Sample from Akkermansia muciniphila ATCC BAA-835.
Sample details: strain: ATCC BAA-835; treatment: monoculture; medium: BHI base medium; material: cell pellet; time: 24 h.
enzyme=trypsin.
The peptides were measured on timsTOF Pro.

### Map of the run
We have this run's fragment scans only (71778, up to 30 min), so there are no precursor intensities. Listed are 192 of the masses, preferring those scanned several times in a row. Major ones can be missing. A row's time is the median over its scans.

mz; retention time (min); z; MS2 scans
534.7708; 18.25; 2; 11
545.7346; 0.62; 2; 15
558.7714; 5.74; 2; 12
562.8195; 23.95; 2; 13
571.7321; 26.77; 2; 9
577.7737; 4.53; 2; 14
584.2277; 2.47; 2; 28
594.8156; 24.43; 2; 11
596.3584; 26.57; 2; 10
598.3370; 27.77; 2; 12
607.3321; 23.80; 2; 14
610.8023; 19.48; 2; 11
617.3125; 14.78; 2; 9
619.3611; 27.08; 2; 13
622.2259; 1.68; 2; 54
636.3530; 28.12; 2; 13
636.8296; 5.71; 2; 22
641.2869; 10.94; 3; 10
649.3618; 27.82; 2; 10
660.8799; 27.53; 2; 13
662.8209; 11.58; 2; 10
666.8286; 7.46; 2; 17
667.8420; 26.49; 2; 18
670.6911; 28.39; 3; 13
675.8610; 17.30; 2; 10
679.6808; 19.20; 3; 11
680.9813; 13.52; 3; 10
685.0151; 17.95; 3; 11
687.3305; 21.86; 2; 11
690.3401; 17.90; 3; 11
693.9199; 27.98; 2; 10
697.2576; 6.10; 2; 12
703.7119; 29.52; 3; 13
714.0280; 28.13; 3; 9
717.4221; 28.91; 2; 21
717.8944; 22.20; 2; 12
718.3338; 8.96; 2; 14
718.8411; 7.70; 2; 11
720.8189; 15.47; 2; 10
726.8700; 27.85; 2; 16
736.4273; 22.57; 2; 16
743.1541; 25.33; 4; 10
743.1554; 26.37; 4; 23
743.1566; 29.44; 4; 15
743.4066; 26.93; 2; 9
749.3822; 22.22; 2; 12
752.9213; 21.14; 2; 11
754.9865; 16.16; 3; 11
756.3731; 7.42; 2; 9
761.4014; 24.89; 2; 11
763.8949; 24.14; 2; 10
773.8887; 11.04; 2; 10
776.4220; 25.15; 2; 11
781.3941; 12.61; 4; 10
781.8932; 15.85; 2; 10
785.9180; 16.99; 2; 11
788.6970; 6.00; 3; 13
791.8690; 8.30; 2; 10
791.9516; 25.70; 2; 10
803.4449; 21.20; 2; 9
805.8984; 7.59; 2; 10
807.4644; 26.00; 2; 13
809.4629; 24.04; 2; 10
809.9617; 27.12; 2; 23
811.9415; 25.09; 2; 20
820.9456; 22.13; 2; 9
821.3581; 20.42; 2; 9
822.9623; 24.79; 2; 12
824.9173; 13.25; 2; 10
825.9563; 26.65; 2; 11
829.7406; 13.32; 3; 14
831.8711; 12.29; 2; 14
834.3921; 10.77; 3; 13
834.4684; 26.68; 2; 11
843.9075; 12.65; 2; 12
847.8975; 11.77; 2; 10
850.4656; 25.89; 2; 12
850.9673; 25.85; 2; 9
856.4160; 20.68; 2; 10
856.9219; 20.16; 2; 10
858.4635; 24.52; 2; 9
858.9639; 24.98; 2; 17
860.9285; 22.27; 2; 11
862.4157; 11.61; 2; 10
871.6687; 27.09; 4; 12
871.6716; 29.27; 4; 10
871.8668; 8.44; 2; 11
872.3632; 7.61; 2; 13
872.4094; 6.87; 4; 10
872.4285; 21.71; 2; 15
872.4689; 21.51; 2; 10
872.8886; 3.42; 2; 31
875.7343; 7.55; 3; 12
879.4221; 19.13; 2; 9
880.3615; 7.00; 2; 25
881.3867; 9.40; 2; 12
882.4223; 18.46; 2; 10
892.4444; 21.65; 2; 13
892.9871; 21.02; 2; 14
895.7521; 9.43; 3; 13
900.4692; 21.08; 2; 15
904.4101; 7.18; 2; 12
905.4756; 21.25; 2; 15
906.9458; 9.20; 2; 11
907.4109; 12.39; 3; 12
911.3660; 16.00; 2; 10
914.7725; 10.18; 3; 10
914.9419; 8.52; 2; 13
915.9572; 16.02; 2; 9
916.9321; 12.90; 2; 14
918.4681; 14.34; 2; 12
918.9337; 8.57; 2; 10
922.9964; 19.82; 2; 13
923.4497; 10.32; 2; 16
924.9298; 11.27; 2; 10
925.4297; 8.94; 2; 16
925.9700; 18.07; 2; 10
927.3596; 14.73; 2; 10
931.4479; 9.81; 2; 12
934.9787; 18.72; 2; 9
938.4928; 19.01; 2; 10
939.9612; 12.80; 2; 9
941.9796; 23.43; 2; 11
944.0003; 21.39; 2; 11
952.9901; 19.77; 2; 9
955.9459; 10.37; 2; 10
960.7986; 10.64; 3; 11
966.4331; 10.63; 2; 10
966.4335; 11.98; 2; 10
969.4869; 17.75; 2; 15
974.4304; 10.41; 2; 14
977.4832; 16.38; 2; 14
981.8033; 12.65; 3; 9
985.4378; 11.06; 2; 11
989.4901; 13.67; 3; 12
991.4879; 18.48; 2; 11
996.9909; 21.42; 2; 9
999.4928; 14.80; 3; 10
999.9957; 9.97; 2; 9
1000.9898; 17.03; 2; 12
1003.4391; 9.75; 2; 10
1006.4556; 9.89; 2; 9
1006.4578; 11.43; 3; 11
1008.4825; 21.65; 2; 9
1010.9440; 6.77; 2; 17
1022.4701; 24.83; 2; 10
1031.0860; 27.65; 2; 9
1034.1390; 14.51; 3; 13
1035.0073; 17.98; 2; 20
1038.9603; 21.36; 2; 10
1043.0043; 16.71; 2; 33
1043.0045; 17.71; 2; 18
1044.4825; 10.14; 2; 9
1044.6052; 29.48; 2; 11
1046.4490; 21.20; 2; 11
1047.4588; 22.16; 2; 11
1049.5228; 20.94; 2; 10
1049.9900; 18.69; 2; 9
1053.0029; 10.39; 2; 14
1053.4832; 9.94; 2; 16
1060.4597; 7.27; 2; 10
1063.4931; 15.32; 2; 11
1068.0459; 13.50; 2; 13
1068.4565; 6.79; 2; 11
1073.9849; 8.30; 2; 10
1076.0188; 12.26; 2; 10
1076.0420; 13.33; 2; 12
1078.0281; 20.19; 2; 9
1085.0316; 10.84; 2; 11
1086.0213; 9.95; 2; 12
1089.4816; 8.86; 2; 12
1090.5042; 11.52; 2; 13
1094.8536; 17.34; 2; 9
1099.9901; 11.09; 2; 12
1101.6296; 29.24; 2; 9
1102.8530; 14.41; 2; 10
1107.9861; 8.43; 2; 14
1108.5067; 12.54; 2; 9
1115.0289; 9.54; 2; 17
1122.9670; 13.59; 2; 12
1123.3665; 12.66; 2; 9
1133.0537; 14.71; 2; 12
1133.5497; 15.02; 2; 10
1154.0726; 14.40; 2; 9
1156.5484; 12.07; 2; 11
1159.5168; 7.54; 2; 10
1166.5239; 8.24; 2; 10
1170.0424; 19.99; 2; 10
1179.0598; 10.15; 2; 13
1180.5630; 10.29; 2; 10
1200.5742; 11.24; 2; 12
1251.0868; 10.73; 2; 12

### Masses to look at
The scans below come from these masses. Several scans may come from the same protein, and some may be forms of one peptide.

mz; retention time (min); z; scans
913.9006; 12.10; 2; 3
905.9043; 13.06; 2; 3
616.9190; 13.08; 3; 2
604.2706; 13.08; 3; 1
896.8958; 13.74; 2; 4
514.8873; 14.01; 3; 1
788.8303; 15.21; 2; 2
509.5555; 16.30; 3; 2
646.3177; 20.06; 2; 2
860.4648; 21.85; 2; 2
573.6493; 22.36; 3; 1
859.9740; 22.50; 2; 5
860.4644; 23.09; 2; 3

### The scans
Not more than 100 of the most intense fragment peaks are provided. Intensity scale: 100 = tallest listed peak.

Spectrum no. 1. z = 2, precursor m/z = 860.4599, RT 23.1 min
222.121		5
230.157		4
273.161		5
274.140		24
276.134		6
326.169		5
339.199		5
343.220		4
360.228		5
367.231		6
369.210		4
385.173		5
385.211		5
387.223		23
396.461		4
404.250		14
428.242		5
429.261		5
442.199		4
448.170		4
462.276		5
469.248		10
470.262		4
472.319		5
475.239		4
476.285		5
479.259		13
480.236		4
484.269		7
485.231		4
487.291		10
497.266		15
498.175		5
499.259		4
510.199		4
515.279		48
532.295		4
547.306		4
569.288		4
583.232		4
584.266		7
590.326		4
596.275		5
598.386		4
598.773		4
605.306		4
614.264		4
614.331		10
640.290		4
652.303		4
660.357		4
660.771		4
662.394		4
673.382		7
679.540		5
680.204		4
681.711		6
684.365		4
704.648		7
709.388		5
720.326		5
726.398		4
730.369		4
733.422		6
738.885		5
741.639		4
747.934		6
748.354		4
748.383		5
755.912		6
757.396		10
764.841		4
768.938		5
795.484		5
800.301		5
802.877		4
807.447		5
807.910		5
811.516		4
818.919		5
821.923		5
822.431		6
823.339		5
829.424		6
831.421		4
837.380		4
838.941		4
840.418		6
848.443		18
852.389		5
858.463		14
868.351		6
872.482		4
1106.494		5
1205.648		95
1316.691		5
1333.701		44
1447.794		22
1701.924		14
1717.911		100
Fragment annotation:
mz,ion
476.285,y4+
662.394,y6+ +SV
733.422,y7+ +A
848.443,y8+ +N(deam)
1205.648,y11+ +PLF
1333.701,y12+ +Q
274.140,b3+ +SSV
387.223,b4+ +L
515.279,b5+ +Q
872.482,b8+ +PLF
831.421,y8-NH3+
1316.691,y12-NH3+
369.210,b4-H2O+
497.266,b5-H2O+
339.199,internal LQP
Candidate peptides:
* SSVLQPLFN(deam)ASVVTTR	75%

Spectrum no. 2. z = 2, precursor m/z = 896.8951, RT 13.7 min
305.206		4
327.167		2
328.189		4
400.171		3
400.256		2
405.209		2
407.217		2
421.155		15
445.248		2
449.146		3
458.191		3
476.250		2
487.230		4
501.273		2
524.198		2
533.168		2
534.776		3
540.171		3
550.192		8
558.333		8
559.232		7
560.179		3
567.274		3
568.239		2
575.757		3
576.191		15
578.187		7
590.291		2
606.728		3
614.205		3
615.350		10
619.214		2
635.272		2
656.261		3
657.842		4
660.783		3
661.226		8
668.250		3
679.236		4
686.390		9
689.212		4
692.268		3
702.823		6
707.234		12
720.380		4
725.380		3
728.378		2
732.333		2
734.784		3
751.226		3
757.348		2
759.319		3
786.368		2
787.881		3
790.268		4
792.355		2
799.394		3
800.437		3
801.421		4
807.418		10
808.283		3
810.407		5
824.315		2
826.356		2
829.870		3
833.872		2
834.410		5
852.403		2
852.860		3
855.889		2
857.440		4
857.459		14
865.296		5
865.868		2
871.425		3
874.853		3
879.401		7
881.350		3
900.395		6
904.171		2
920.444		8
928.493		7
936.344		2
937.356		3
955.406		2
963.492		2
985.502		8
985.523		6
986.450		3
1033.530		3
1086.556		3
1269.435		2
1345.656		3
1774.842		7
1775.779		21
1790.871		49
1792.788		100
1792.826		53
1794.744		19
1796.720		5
Fragment annotation:
mz,ion
445.248,y4+
558.333,y5+ +L
615.350,y6+ +G
686.390,y7+ +A
800.437,y8+ +N
857.459,y9+ +G
928.493,y10+ +A
985.523,y11+ +G
1086.556,y12+ +T
449.146,b4+
578.187,b5+ +E
707.234,b6+ +E
808.283,b7+ +T
865.296,b8+ +G
936.344,b9+ +A
534.776,y12-H2O++
560.179,b5-H2O+
689.212,b6-H2O+
790.268,b7-H2O+
421.155,a4+
550.192,a5+
679.236,a6+
1792.788,prec+
Candidate peptides:
* MD(-h2o)GYEETGAGNAGLNVGR	65%
* MDGYE(-h2o)ETGAGNAGLNVGR	20%
Too few site-determining ions to place the modification firmly.

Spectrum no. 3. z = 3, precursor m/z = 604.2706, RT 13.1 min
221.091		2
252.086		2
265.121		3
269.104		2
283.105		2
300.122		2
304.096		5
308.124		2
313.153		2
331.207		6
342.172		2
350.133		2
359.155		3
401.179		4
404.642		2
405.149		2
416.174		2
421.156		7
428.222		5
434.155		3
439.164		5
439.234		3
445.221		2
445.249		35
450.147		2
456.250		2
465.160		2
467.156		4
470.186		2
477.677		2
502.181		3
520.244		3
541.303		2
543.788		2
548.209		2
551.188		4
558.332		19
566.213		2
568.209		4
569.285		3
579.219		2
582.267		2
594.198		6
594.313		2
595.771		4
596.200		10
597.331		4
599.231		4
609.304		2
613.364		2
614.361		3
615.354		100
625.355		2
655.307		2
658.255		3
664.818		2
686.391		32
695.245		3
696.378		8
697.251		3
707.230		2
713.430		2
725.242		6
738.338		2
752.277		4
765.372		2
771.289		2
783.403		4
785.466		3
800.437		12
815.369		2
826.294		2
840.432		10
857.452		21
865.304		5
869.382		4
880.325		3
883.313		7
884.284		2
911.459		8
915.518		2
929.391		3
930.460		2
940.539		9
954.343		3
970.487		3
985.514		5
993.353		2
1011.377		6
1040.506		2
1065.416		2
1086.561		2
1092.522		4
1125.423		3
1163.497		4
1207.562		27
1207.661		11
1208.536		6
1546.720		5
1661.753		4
Fragment annotation:
mz,ion
331.207,y3+ +VGR
445.249,y4+ +N
558.332,y5+ +L
615.354,y6+ +G
686.391,y7+ +A
800.437,y8+ +N
857.452,y9+ +G
985.514,y11+ +GA
1086.561,y12+ +T
543.788,y12++
304.096,b3+ +MDG
467.156,b4+ +Y
596.200,b5+ +E
725.242,b6+ +E
826.294,b7+ +T
883.313,b8+ +G
954.343,b9+ +A
1011.377,b10+ +G
1125.423,b11+ +N
428.222,y4-NH3+
541.303,y5-NH3+
783.403,y8-NH3+
840.432,y9-NH3+
911.459,y10-NH3+
1546.720,y16-H2O+
1661.753,y17-H2O+
707.230,b6-H2O+
865.304,b8-H2O+
993.353,b10-H2O+
439.164,a4+
697.251,a6+
221.091,internal GY
350.133,internal GYE
359.155,internal ETGA
465.160,internal DGYE
Candidate peptides:
* MDGYEETGAGNAGLNVGR	99%

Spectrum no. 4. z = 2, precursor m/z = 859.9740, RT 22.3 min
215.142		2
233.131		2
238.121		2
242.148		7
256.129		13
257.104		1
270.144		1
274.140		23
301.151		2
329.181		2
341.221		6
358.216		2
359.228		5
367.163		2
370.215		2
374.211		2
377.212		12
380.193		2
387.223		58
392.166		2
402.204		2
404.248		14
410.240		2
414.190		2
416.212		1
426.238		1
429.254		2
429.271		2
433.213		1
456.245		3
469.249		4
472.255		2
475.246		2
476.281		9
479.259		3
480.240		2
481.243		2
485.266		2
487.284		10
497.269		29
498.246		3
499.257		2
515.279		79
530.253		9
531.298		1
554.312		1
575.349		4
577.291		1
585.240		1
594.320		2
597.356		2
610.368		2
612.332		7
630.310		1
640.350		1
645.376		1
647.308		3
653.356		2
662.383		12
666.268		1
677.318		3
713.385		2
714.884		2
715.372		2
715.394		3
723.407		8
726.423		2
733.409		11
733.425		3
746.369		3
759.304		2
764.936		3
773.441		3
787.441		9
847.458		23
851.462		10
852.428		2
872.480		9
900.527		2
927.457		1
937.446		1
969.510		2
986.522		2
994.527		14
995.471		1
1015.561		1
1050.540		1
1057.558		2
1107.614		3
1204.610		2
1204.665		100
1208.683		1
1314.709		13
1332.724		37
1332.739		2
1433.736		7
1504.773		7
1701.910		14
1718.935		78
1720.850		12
Fragment annotation:
mz,ion
377.212,y3+ +TTR
476.281,y4+ +V
575.349,y5+ +V
662.383,y6+ +S
733.425,y7+ +A
847.458,y8+ +N
994.527,y9+ +F
1107.614,y10+ +L
554.312,y10++
1204.665,y11+ +P
1332.724,y12+ +Q
723.407,y13++ +L
274.140,b3+ +SSV
387.223,b4+ +L
515.279,b5+ +Q
612.332,b6+ +P
872.480,b8+ +LF
986.522,b9+ +N
1057.558,b10+ +A
1314.709,y12-H2O+
714.884,y13-NH3++
256.129,b3-H2O+
497.269,b5-H2O+
498.246,b5-NH3+
594.320,b6-H2O+
969.510,b9-NH3+
359.228,a4+
487.284,a5+
851.462,prec-NH3++
1718.935,prec+
242.148,internal LQ
472.255,internal PLFN
Candidate peptides:
* SSVLQPLFNASVVTTR	99%
Probable second peptide in the scan: TQAALDALM(ox)IFPEER [z=2] - b3+ 301.151, y4+ 530.253, y5+ 677.318, y7+ 937.446

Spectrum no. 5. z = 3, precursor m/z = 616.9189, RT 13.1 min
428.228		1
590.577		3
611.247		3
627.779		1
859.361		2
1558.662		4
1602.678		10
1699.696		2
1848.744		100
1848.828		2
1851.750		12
Fragment annotation:
mz,ion
1602.678,y16+
859.361,y17++ +D
428.228,y4-NH3+
1699.696,y17-H2O+
611.247,prec-NH3+++
1848.744,prec+
Candidate peptides:
* MDGYEETGAGNAGLNVGR with a calcium ion in place of two protons (+37.947 Da) (unlocalised)	40%

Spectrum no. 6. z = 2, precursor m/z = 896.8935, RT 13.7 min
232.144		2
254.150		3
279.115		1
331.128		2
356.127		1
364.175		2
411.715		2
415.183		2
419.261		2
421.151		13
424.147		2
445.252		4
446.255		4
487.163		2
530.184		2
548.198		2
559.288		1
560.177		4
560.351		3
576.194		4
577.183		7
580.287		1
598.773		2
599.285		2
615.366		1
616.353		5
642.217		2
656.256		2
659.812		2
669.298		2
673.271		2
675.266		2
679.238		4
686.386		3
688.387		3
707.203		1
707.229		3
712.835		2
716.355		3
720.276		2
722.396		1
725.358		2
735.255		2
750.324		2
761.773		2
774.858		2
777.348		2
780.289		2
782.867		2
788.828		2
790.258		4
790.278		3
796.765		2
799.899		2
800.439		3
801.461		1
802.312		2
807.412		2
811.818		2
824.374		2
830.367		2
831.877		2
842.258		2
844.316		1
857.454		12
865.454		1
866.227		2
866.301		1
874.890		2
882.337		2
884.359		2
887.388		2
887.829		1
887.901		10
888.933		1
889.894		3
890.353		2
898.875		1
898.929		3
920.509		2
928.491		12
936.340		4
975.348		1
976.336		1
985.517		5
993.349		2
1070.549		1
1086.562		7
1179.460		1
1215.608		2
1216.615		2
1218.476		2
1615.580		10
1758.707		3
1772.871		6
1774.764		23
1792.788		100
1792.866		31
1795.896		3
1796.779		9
Against scan 3, the neutral mass is about 18.02 Da lighter. The peaks in common include scan 3's y4+, y6+, y7+, y8+, y9+, y11+ and y12+. Shifted by that mass: scan 3's b6+ to 707.229, b9+ to 936.340, b10+ to 993.349.
Fragment annotation:
mz,ion
232.144,y2+ +GR
445.252,y4+ +NV
615.366,y6+ +GL
686.386,y7+ +A
800.439,y8+ +N
857.454,y9+ +G
928.491,y10+ +A
985.517,y11+ +G
1086.562,y12+ +T
1215.608,y13+ +E
782.867,y16++ +GYE
707.229,b6+
936.340,b9+ +TGA
993.349,b10+ +G
560.177,b5-H2O+
790.278,b7-H2O+
975.348,b10-H2O+
679.238,a6+
887.901,prec-H2O++
1792.788,prec+
1216.615,y13+ iso1
Candidate peptides:
* MD(-h2o)GYEETGAGNAGLNVGR	65%
* MDGYE(-h2o)ETGAGNAGLNVGR	25%
Too few site-determining ions to place the modification firmly.

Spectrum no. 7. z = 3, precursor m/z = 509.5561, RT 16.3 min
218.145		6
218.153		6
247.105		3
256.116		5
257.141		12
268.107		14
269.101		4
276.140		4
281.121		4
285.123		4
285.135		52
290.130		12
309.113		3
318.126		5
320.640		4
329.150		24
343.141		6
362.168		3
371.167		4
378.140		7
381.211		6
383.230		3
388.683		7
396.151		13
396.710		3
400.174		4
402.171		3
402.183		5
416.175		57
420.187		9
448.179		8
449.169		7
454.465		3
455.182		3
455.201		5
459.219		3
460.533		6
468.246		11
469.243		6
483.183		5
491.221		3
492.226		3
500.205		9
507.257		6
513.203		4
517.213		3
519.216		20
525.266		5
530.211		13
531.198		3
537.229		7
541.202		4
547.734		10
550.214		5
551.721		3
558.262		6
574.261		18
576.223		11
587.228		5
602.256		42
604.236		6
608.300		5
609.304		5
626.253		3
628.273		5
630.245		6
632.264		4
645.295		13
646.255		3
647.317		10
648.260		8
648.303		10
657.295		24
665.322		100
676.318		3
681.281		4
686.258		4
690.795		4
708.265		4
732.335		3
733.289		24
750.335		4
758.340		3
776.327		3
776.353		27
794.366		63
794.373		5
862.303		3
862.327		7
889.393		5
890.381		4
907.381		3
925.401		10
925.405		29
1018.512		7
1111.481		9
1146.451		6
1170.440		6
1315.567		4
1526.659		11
Fragment annotation:
mz,ion
218.153,y2+ +AK
381.211,y3+ +Y
468.246,y4+ +S
525.266,y5+ +G
608.300,y6+ +T(-h2o)
665.322,y7+ +G
794.366,y8+ +E
925.405,y9+ +M
1111.481,y10+ +W
371.167,y10+++
460.533,y12+++ +HM
285.135,b2+ +FH
416.175,b3+ +M
602.256,b4+ +W
733.289,b5+ +M
862.327,b6+ +E
530.211,b9++ +GT(-h2o)G
1146.451,b10+ +S
507.257,y5-H2O+
647.317,y7-H2O+
648.303,y7-NH3+
776.353,y8-H2O+
388.683,y8-H2O++
907.381,y9-H2O+
547.734,y10-NH3++
681.281,y12-H2O++
646.255,b11-H2O++
257.141,a2+
574.261,a4+
1526.659,prec+
290.130,internal MW-CO
318.126,internal MW
449.169,internal MWM
455.182,internal HMW
Candidate peptides:
* FHMWMEGT(-h2o)GSYAK	90%

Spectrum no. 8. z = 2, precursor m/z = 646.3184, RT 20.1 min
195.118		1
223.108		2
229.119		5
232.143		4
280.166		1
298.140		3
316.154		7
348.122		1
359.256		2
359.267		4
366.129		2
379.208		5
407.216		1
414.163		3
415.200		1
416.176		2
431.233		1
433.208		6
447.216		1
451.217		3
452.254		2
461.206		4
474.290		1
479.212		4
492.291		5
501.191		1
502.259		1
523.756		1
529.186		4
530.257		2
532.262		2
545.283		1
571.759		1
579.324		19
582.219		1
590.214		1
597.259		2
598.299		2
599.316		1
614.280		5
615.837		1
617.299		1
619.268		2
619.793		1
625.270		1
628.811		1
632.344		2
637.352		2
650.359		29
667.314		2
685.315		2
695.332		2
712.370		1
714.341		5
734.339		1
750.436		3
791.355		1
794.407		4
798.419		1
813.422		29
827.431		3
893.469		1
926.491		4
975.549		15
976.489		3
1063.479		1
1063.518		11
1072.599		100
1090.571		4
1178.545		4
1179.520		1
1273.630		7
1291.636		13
Fragment annotation:
mz,ion
232.143,y2+ +GR
379.208,y3+ +F
492.291,y4+ +L
579.324,y5+ +S
650.359,y6+ +A
813.422,y7+ +Y
407.216,y7++
976.489,y8+ +Y
1063.518,y9+ +S
532.262,y9++
1178.545,y10+ +D
229.119,b2+ +LD
316.154,b3+ +S
479.212,b4+ +Y
632.344,y6-H2O+
523.756,y9-NH3++
298.140,b3-H2O+
461.206,b4-H2O+
451.217,a4+
1291.636,prec+
366.129,internal DSY
414.163,internal SYY
Candidate peptides:
* LDSYYASLFGR	99%

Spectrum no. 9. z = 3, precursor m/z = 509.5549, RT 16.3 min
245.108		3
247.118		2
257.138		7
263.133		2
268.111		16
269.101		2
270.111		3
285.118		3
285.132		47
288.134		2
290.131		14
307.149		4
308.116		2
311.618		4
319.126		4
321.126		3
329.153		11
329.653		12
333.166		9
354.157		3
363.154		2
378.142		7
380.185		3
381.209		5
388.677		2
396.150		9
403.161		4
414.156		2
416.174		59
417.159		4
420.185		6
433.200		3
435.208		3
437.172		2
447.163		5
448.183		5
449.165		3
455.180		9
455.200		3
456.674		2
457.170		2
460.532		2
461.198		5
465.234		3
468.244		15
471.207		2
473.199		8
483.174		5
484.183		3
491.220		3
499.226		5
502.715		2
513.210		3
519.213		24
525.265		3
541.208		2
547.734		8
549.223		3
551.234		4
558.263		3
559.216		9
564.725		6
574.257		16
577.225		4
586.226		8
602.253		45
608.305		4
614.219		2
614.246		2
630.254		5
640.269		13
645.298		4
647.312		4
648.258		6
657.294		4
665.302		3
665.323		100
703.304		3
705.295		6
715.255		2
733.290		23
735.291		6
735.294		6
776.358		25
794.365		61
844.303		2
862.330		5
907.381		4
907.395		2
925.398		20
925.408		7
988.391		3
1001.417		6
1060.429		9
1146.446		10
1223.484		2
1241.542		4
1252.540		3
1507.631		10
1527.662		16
Same precursor as scan 7 and at about the same time. Shared peaks include scan 7's y3+, y4+, y5+, y6+, y7+, y8+, y9+ and y12+++.
Fragment annotation:
mz,ion
381.209,y3+ +YAK
468.244,y4+ +S
525.265,y5+ +G
263.133,y5++
608.305,y6+ +T(-h2o)
665.323,y7+ +G
333.166,y7++
794.365,y8+ +E
925.408,y9+ +M
460.532,y12+++ +HMW
285.132,b2+ +FH
416.174,b3+ +M
602.253,b4+ +W
733.290,b5+ +M
862.330,b6+ +E
1146.446,b10+
647.312,y7-H2O+
776.358,y8-H2O+
388.677,y8-H2O++
907.395,y9-H2O+
547.734,y10-NH3++
564.725,b10-H2O++
257.138,a2+
574.257,a4+
705.295,a5+
285.118,internal GT(-h2o)GS
449.165,internal MWM
586.226,internal HMWM
Candidate peptides:
* FHMWMEGT(-h2o)GSYAK	90%

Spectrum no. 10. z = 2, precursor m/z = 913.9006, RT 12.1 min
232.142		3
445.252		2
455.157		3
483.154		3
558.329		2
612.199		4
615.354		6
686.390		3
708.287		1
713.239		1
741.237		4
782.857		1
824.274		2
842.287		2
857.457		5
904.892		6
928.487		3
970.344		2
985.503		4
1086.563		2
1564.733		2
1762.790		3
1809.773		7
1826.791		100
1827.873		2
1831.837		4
Against scan 3, the neutral mass is about 16.00 Da heavier. The peaks in common include scan 3's y4+, y5+, y6+, y7+, y9+, y11+ and y12+. Shifted by that mass: scan 3's b4+ to 483.154, b5+ to 612.199, b6+ to 741.237, b7+ to 842.287, b9+ to 970.344.
Fragment annotation:
mz,ion
232.142,y2+ +GR
445.252,y4+ +NV
558.329,y5+ +L
615.354,y6+ +G
686.390,y7+ +A
857.457,y9+ +GN
928.487,y10+ +A
985.503,y11+ +G
1086.563,y12+ +T
1564.733,y16+
782.857,y16++
483.154,b4+
612.199,b5+ +E
741.237,b6+ +E
842.287,b7+ +T
970.344,b9+ +GA
824.274,b7-H2O+
455.157,a4+
713.239,a6+
904.892,prec-H2O++
1826.791,prec+
Candidate peptides:
* M(ox)DGYEETGAGNAGLNVGR	99%

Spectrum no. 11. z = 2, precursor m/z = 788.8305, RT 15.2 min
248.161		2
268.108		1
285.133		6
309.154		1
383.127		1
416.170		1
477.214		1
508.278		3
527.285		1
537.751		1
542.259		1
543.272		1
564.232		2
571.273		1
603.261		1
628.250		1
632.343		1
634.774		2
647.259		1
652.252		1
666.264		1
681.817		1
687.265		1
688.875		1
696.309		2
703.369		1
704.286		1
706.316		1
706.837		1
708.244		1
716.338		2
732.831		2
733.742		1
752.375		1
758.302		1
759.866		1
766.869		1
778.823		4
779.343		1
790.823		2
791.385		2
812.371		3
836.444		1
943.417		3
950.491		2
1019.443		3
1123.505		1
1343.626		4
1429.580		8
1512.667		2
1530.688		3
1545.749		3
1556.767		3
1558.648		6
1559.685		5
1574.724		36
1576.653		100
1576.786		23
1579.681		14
Fragment annotation:
mz,ion
812.371,y8+
1429.580,y12+
285.133,b2+ +FH
1576.653,prec+
Candidate peptides:
* FHM(ox)WM(ox)EGTGSYAK	90%

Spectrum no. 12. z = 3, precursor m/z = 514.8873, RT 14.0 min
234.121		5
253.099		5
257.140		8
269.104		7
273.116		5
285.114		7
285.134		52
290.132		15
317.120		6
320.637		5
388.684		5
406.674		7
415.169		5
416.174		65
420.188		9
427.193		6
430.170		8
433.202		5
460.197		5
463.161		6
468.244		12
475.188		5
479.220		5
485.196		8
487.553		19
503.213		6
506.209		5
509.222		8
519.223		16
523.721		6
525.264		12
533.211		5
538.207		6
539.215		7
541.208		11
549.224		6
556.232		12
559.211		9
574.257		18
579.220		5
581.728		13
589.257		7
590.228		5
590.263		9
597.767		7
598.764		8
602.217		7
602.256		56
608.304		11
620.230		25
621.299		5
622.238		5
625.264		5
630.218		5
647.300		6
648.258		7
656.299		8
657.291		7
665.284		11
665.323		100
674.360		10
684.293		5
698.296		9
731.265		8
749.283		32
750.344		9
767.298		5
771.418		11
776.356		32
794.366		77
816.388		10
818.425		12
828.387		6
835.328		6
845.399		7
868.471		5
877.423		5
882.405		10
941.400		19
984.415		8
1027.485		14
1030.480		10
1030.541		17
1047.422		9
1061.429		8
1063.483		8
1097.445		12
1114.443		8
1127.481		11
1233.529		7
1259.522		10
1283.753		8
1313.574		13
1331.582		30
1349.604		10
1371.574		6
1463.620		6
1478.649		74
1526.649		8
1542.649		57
Compared with scan 7, this peptide measures about 15.99 Da heavier. Shared peaks include scan 7's b2+, b3+, b4+, y4+, y5+, y6+, y7+ and y8+. Shifted by that mass, divided by the ion's charge: scan 7's b5+ to 749.283, b9++ to 538.207, y9+ to 941.400, y10+ to 1127.481.
Fragment annotation:
mz,ion
468.244,y4+
525.264,y5+ +G
608.304,y6+ +T(-h2o)
665.323,y7+ +G
794.366,y8+ +E
941.400,y9+ +M(ox)
1127.481,y10+ +W
698.296,y12++ +HM
285.134,b2+ +FH
416.174,b3+ +M
602.256,b4+ +W
749.283,b5+ +M(ox)
538.207,b9++
581.728,b10++ +S
776.356,y8-H2O+
388.684,y8-H2O++
1063.483,y10-CH4SO+
1331.582,y12-CH4SO+
257.140,a2+
574.257,a4+
1542.649,prec+
463.161,internal WM(ox)E
602.217,internal HMWM(ox)
Candidate peptides:
* FHMWM(ox)EGT(-h2o)GSYAK	90%

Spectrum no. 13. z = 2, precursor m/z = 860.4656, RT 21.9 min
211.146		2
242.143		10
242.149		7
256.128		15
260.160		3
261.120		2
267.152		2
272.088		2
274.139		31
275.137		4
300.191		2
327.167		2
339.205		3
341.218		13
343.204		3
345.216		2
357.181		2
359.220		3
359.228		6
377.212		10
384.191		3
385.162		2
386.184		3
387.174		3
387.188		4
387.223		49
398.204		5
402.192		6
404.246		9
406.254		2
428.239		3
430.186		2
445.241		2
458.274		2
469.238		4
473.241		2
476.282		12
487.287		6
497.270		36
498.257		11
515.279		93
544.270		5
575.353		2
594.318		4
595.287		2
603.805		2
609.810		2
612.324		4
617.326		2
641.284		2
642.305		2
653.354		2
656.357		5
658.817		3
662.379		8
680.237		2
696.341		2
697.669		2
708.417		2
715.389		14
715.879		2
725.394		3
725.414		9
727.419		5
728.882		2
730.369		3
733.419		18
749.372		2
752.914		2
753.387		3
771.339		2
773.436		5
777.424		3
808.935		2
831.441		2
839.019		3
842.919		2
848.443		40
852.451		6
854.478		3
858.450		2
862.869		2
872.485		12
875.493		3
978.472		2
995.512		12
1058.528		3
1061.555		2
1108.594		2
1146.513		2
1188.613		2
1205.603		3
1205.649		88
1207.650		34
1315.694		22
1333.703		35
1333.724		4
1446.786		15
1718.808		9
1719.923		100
Against scan 4, the neutral mass is about 0.98 Da heavier. Shared peaks include scan 4's b4+, b5+, b8+, y3+, y4+, y5+, y6+ and y7+. Shifted by that mass: scan 4's y8+ to 848.443, y9+ to 995.512, y10+ to 1108.594, y11+ to 1205.649, y12+ to 1333.703.
Fragment annotation:
mz,ion
377.212,y3+ +TTR
476.282,y4+ +V
575.353,y5+ +V
662.379,y6+ +S
733.419,y7+ +A
848.443,y8+ +N(deam)
995.512,y9+ +F
498.257,y9++
1108.594,y10+ +L
1205.649,y11+ +P
1333.703,y12+ +Q
1446.786,y13+ +L
773.436,y14++ +V
274.139,b3+ +SSV
387.223,b4+ +L
515.279,b5+ +Q
725.414,b7+ +PL
872.485,b8+ +F
458.274,y4-H2O+
1188.613,y11-NH3+
1315.694,y12-H2O+
715.389,y13-NH3++
256.128,b3-H2O+
497.270,b5-H2O+
594.318,b6-H2O+
854.478,b8-H2O+
359.228,a4+
487.287,a5+
1719.923,prec+
242.149,internal LQ
300.191,internal SVL
341.218,internal VLQ
544.270,internal PLFN(deam)A
Candidate peptides:
* SSVLQPLFN(deam)ASVVTTR	99%

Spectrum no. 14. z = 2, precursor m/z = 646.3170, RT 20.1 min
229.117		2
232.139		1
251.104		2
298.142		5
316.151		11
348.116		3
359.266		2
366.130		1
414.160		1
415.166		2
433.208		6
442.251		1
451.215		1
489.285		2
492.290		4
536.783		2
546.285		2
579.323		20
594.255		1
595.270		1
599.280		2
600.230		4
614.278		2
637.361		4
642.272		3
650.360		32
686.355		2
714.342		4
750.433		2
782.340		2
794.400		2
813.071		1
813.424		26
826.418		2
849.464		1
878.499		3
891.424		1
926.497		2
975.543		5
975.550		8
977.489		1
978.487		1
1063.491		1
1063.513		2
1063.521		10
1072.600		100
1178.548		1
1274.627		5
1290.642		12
Same precursor as scan 8 and at about the same time. Recurring here: scan 8's b3+, y2+, y4+, y5+, y6+, y7+, y9+ and y10+.
Fragment annotation:
mz,ion
232.139,y2+ +GR
492.290,y4+ +LF
579.323,y5+ +S
650.360,y6+ +A
813.424,y7+ +Y
1063.521,y9+ +SY
1178.548,y10+ +D
229.117,b2+ +LD
316.151,b3+ +S
642.272,b5+ +YY
298.142,b3-H2O+
782.340,b7-H2O+
614.278,a5+
348.116,internal DSY-H2O
366.130,internal DSY
Candidate peptides:
* LDSYYASLFGR	99%

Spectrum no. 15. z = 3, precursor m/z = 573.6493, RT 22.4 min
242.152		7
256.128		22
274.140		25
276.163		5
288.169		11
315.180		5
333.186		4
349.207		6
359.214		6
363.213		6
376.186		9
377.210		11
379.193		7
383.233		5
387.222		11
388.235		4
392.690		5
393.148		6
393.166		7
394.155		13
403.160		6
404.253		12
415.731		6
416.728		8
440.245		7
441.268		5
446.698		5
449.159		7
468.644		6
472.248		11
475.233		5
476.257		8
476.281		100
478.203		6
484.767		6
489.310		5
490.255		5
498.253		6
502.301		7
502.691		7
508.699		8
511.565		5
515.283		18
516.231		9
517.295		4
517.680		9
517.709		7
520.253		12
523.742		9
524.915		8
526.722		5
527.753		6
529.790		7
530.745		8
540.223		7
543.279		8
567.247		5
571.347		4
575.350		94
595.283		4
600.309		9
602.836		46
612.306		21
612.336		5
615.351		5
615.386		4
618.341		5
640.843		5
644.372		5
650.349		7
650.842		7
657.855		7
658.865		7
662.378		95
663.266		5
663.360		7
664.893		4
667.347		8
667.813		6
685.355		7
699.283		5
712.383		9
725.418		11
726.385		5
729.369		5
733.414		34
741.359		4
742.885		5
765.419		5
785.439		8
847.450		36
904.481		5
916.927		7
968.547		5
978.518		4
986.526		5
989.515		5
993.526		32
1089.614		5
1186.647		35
The same neutral mass as scan 4, at another charge and at about the same time. The peaks in common include that scan's b6+, b9+, y3+, y4+, y5+, y6+, y7+ and y8+.
Fragment annotation:
mz,ion
276.163,y2+ +TR
377.210,y3+ +T
476.281,y4+ +V
575.350,y5+ +V
662.378,y6+ +S
733.414,y7+ +A
847.450,y8+ +N
602.836,y11++ +PLF
274.140,b3+ +SSV
387.222,b4+ +L
515.283,b5+ +Q
612.336,b6+ +P
725.418,b7+ +L
986.526,b9+ +FN
644.372,y6-H2O+
1089.614,y10-H2O+
1186.647,y11-H2O+
657.855,y12-H2O++
256.128,b3-H2O+
498.253,b5-NH3+
Candidate peptides:
* SSVLQPLFNASVVTTR	99%

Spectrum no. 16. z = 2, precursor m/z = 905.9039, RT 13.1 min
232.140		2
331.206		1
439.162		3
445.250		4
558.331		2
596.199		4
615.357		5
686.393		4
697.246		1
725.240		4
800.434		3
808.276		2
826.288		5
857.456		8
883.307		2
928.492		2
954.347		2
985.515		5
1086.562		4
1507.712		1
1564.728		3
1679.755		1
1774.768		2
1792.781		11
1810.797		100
The same neutral mass as scan 3, at another charge and at about the same time. Shared peaks include scan 3's y4+, y5+, y6+, y7+, y8+, y9+, y11+ and y12+.
Fragment annotation:
mz,ion
232.140,y2+ +GR
331.206,y3+ +V
445.250,y4+ +N
558.331,y5+ +L
615.357,y6+ +G
686.393,y7+ +A
800.434,y8+ +N
857.456,y9+ +G
928.492,y10+ +A
985.515,y11+ +G
1086.562,y12+ +T
1507.712,y15+ +YEE
1564.728,y16+ +G
1679.755,y17+ +D
596.199,b5+
725.240,b6+ +E
826.288,b7+ +T
883.307,b8+ +G
954.347,b9+ +A
808.276,b7-H2O+
697.246,a6+
1810.797,prec+
Candidate peptides:
* MDGYEETGAGNAGLNVGR	99%

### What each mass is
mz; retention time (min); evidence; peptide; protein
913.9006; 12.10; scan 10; M(ox)DGYEETGAGNAGLNVGR; Outer membrane autotransporter barrel domain protein (B2URM3)
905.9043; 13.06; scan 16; MDGYEETGAGNAGLNVGR; Outer membrane autotransporter barrel domain protein (B2URM3)
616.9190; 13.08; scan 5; MDGYEETGAGNAGLNVGR and a calcium ion in place of two protons (+37.947 Da), position not fixed by the fragments (only a guess); Outer membrane autotransporter barrel domain protein (B2URM3), if the peptide is right
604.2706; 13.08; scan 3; MDGYEETGAGNAGLNVGR; Outer membrane autotransporter barrel domain protein (B2URM3)
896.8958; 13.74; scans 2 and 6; MD(-h2o)GYEETGAGNAGLNVGR (uncertain); Outer membrane autotransporter barrel domain protein (B2URM3), if the peptide is right
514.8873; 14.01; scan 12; FHMWM(ox)EGT(-h2o)GSYAK; Outer membrane autotransporter barrel domain protein (B2URM3)
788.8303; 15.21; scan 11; FHM(ox)WM(ox)EGTGSYAK; Outer membrane autotransporter barrel domain protein (B2URM3)
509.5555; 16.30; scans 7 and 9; FHMWMEGT(-h2o)GSYAK; Outer membrane autotransporter barrel domain protein (B2URM3)
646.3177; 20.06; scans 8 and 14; LDSYYASLFGR; Outer membrane autotransporter barrel domain protein (B2URM3)
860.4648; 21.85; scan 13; SSVLQPLFN(deam)ASVVTTR; Outer membrane autotransporter barrel domain protein (B2URM3)
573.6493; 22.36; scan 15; SSVLQPLFNASVVTTR; Outer membrane autotransporter barrel domain protein (B2URM3)
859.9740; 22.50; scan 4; SSVLQPLFNASVVTTR; Outer membrane autotransporter barrel domain protein (B2URM3)
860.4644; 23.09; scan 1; SSVLQPLFN(deam)ASVVTTR (uncertain); Outer membrane autotransporter barrel domain protein (B2URM3), if the peptide is right

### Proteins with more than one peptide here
- Scans 3, 4, 6, 7, 8, 9, 10, 11, 12, 13, 14, 15 and 16: 4 peptides of Outer membrane autotransporter barrel domain protein (Amuc_1283, B2URM3). These scans cover residues 2735-2747, 2801-2811 and 2871-2904 of its 3015 residues. Scans 1, 2 and 5 may belong here too.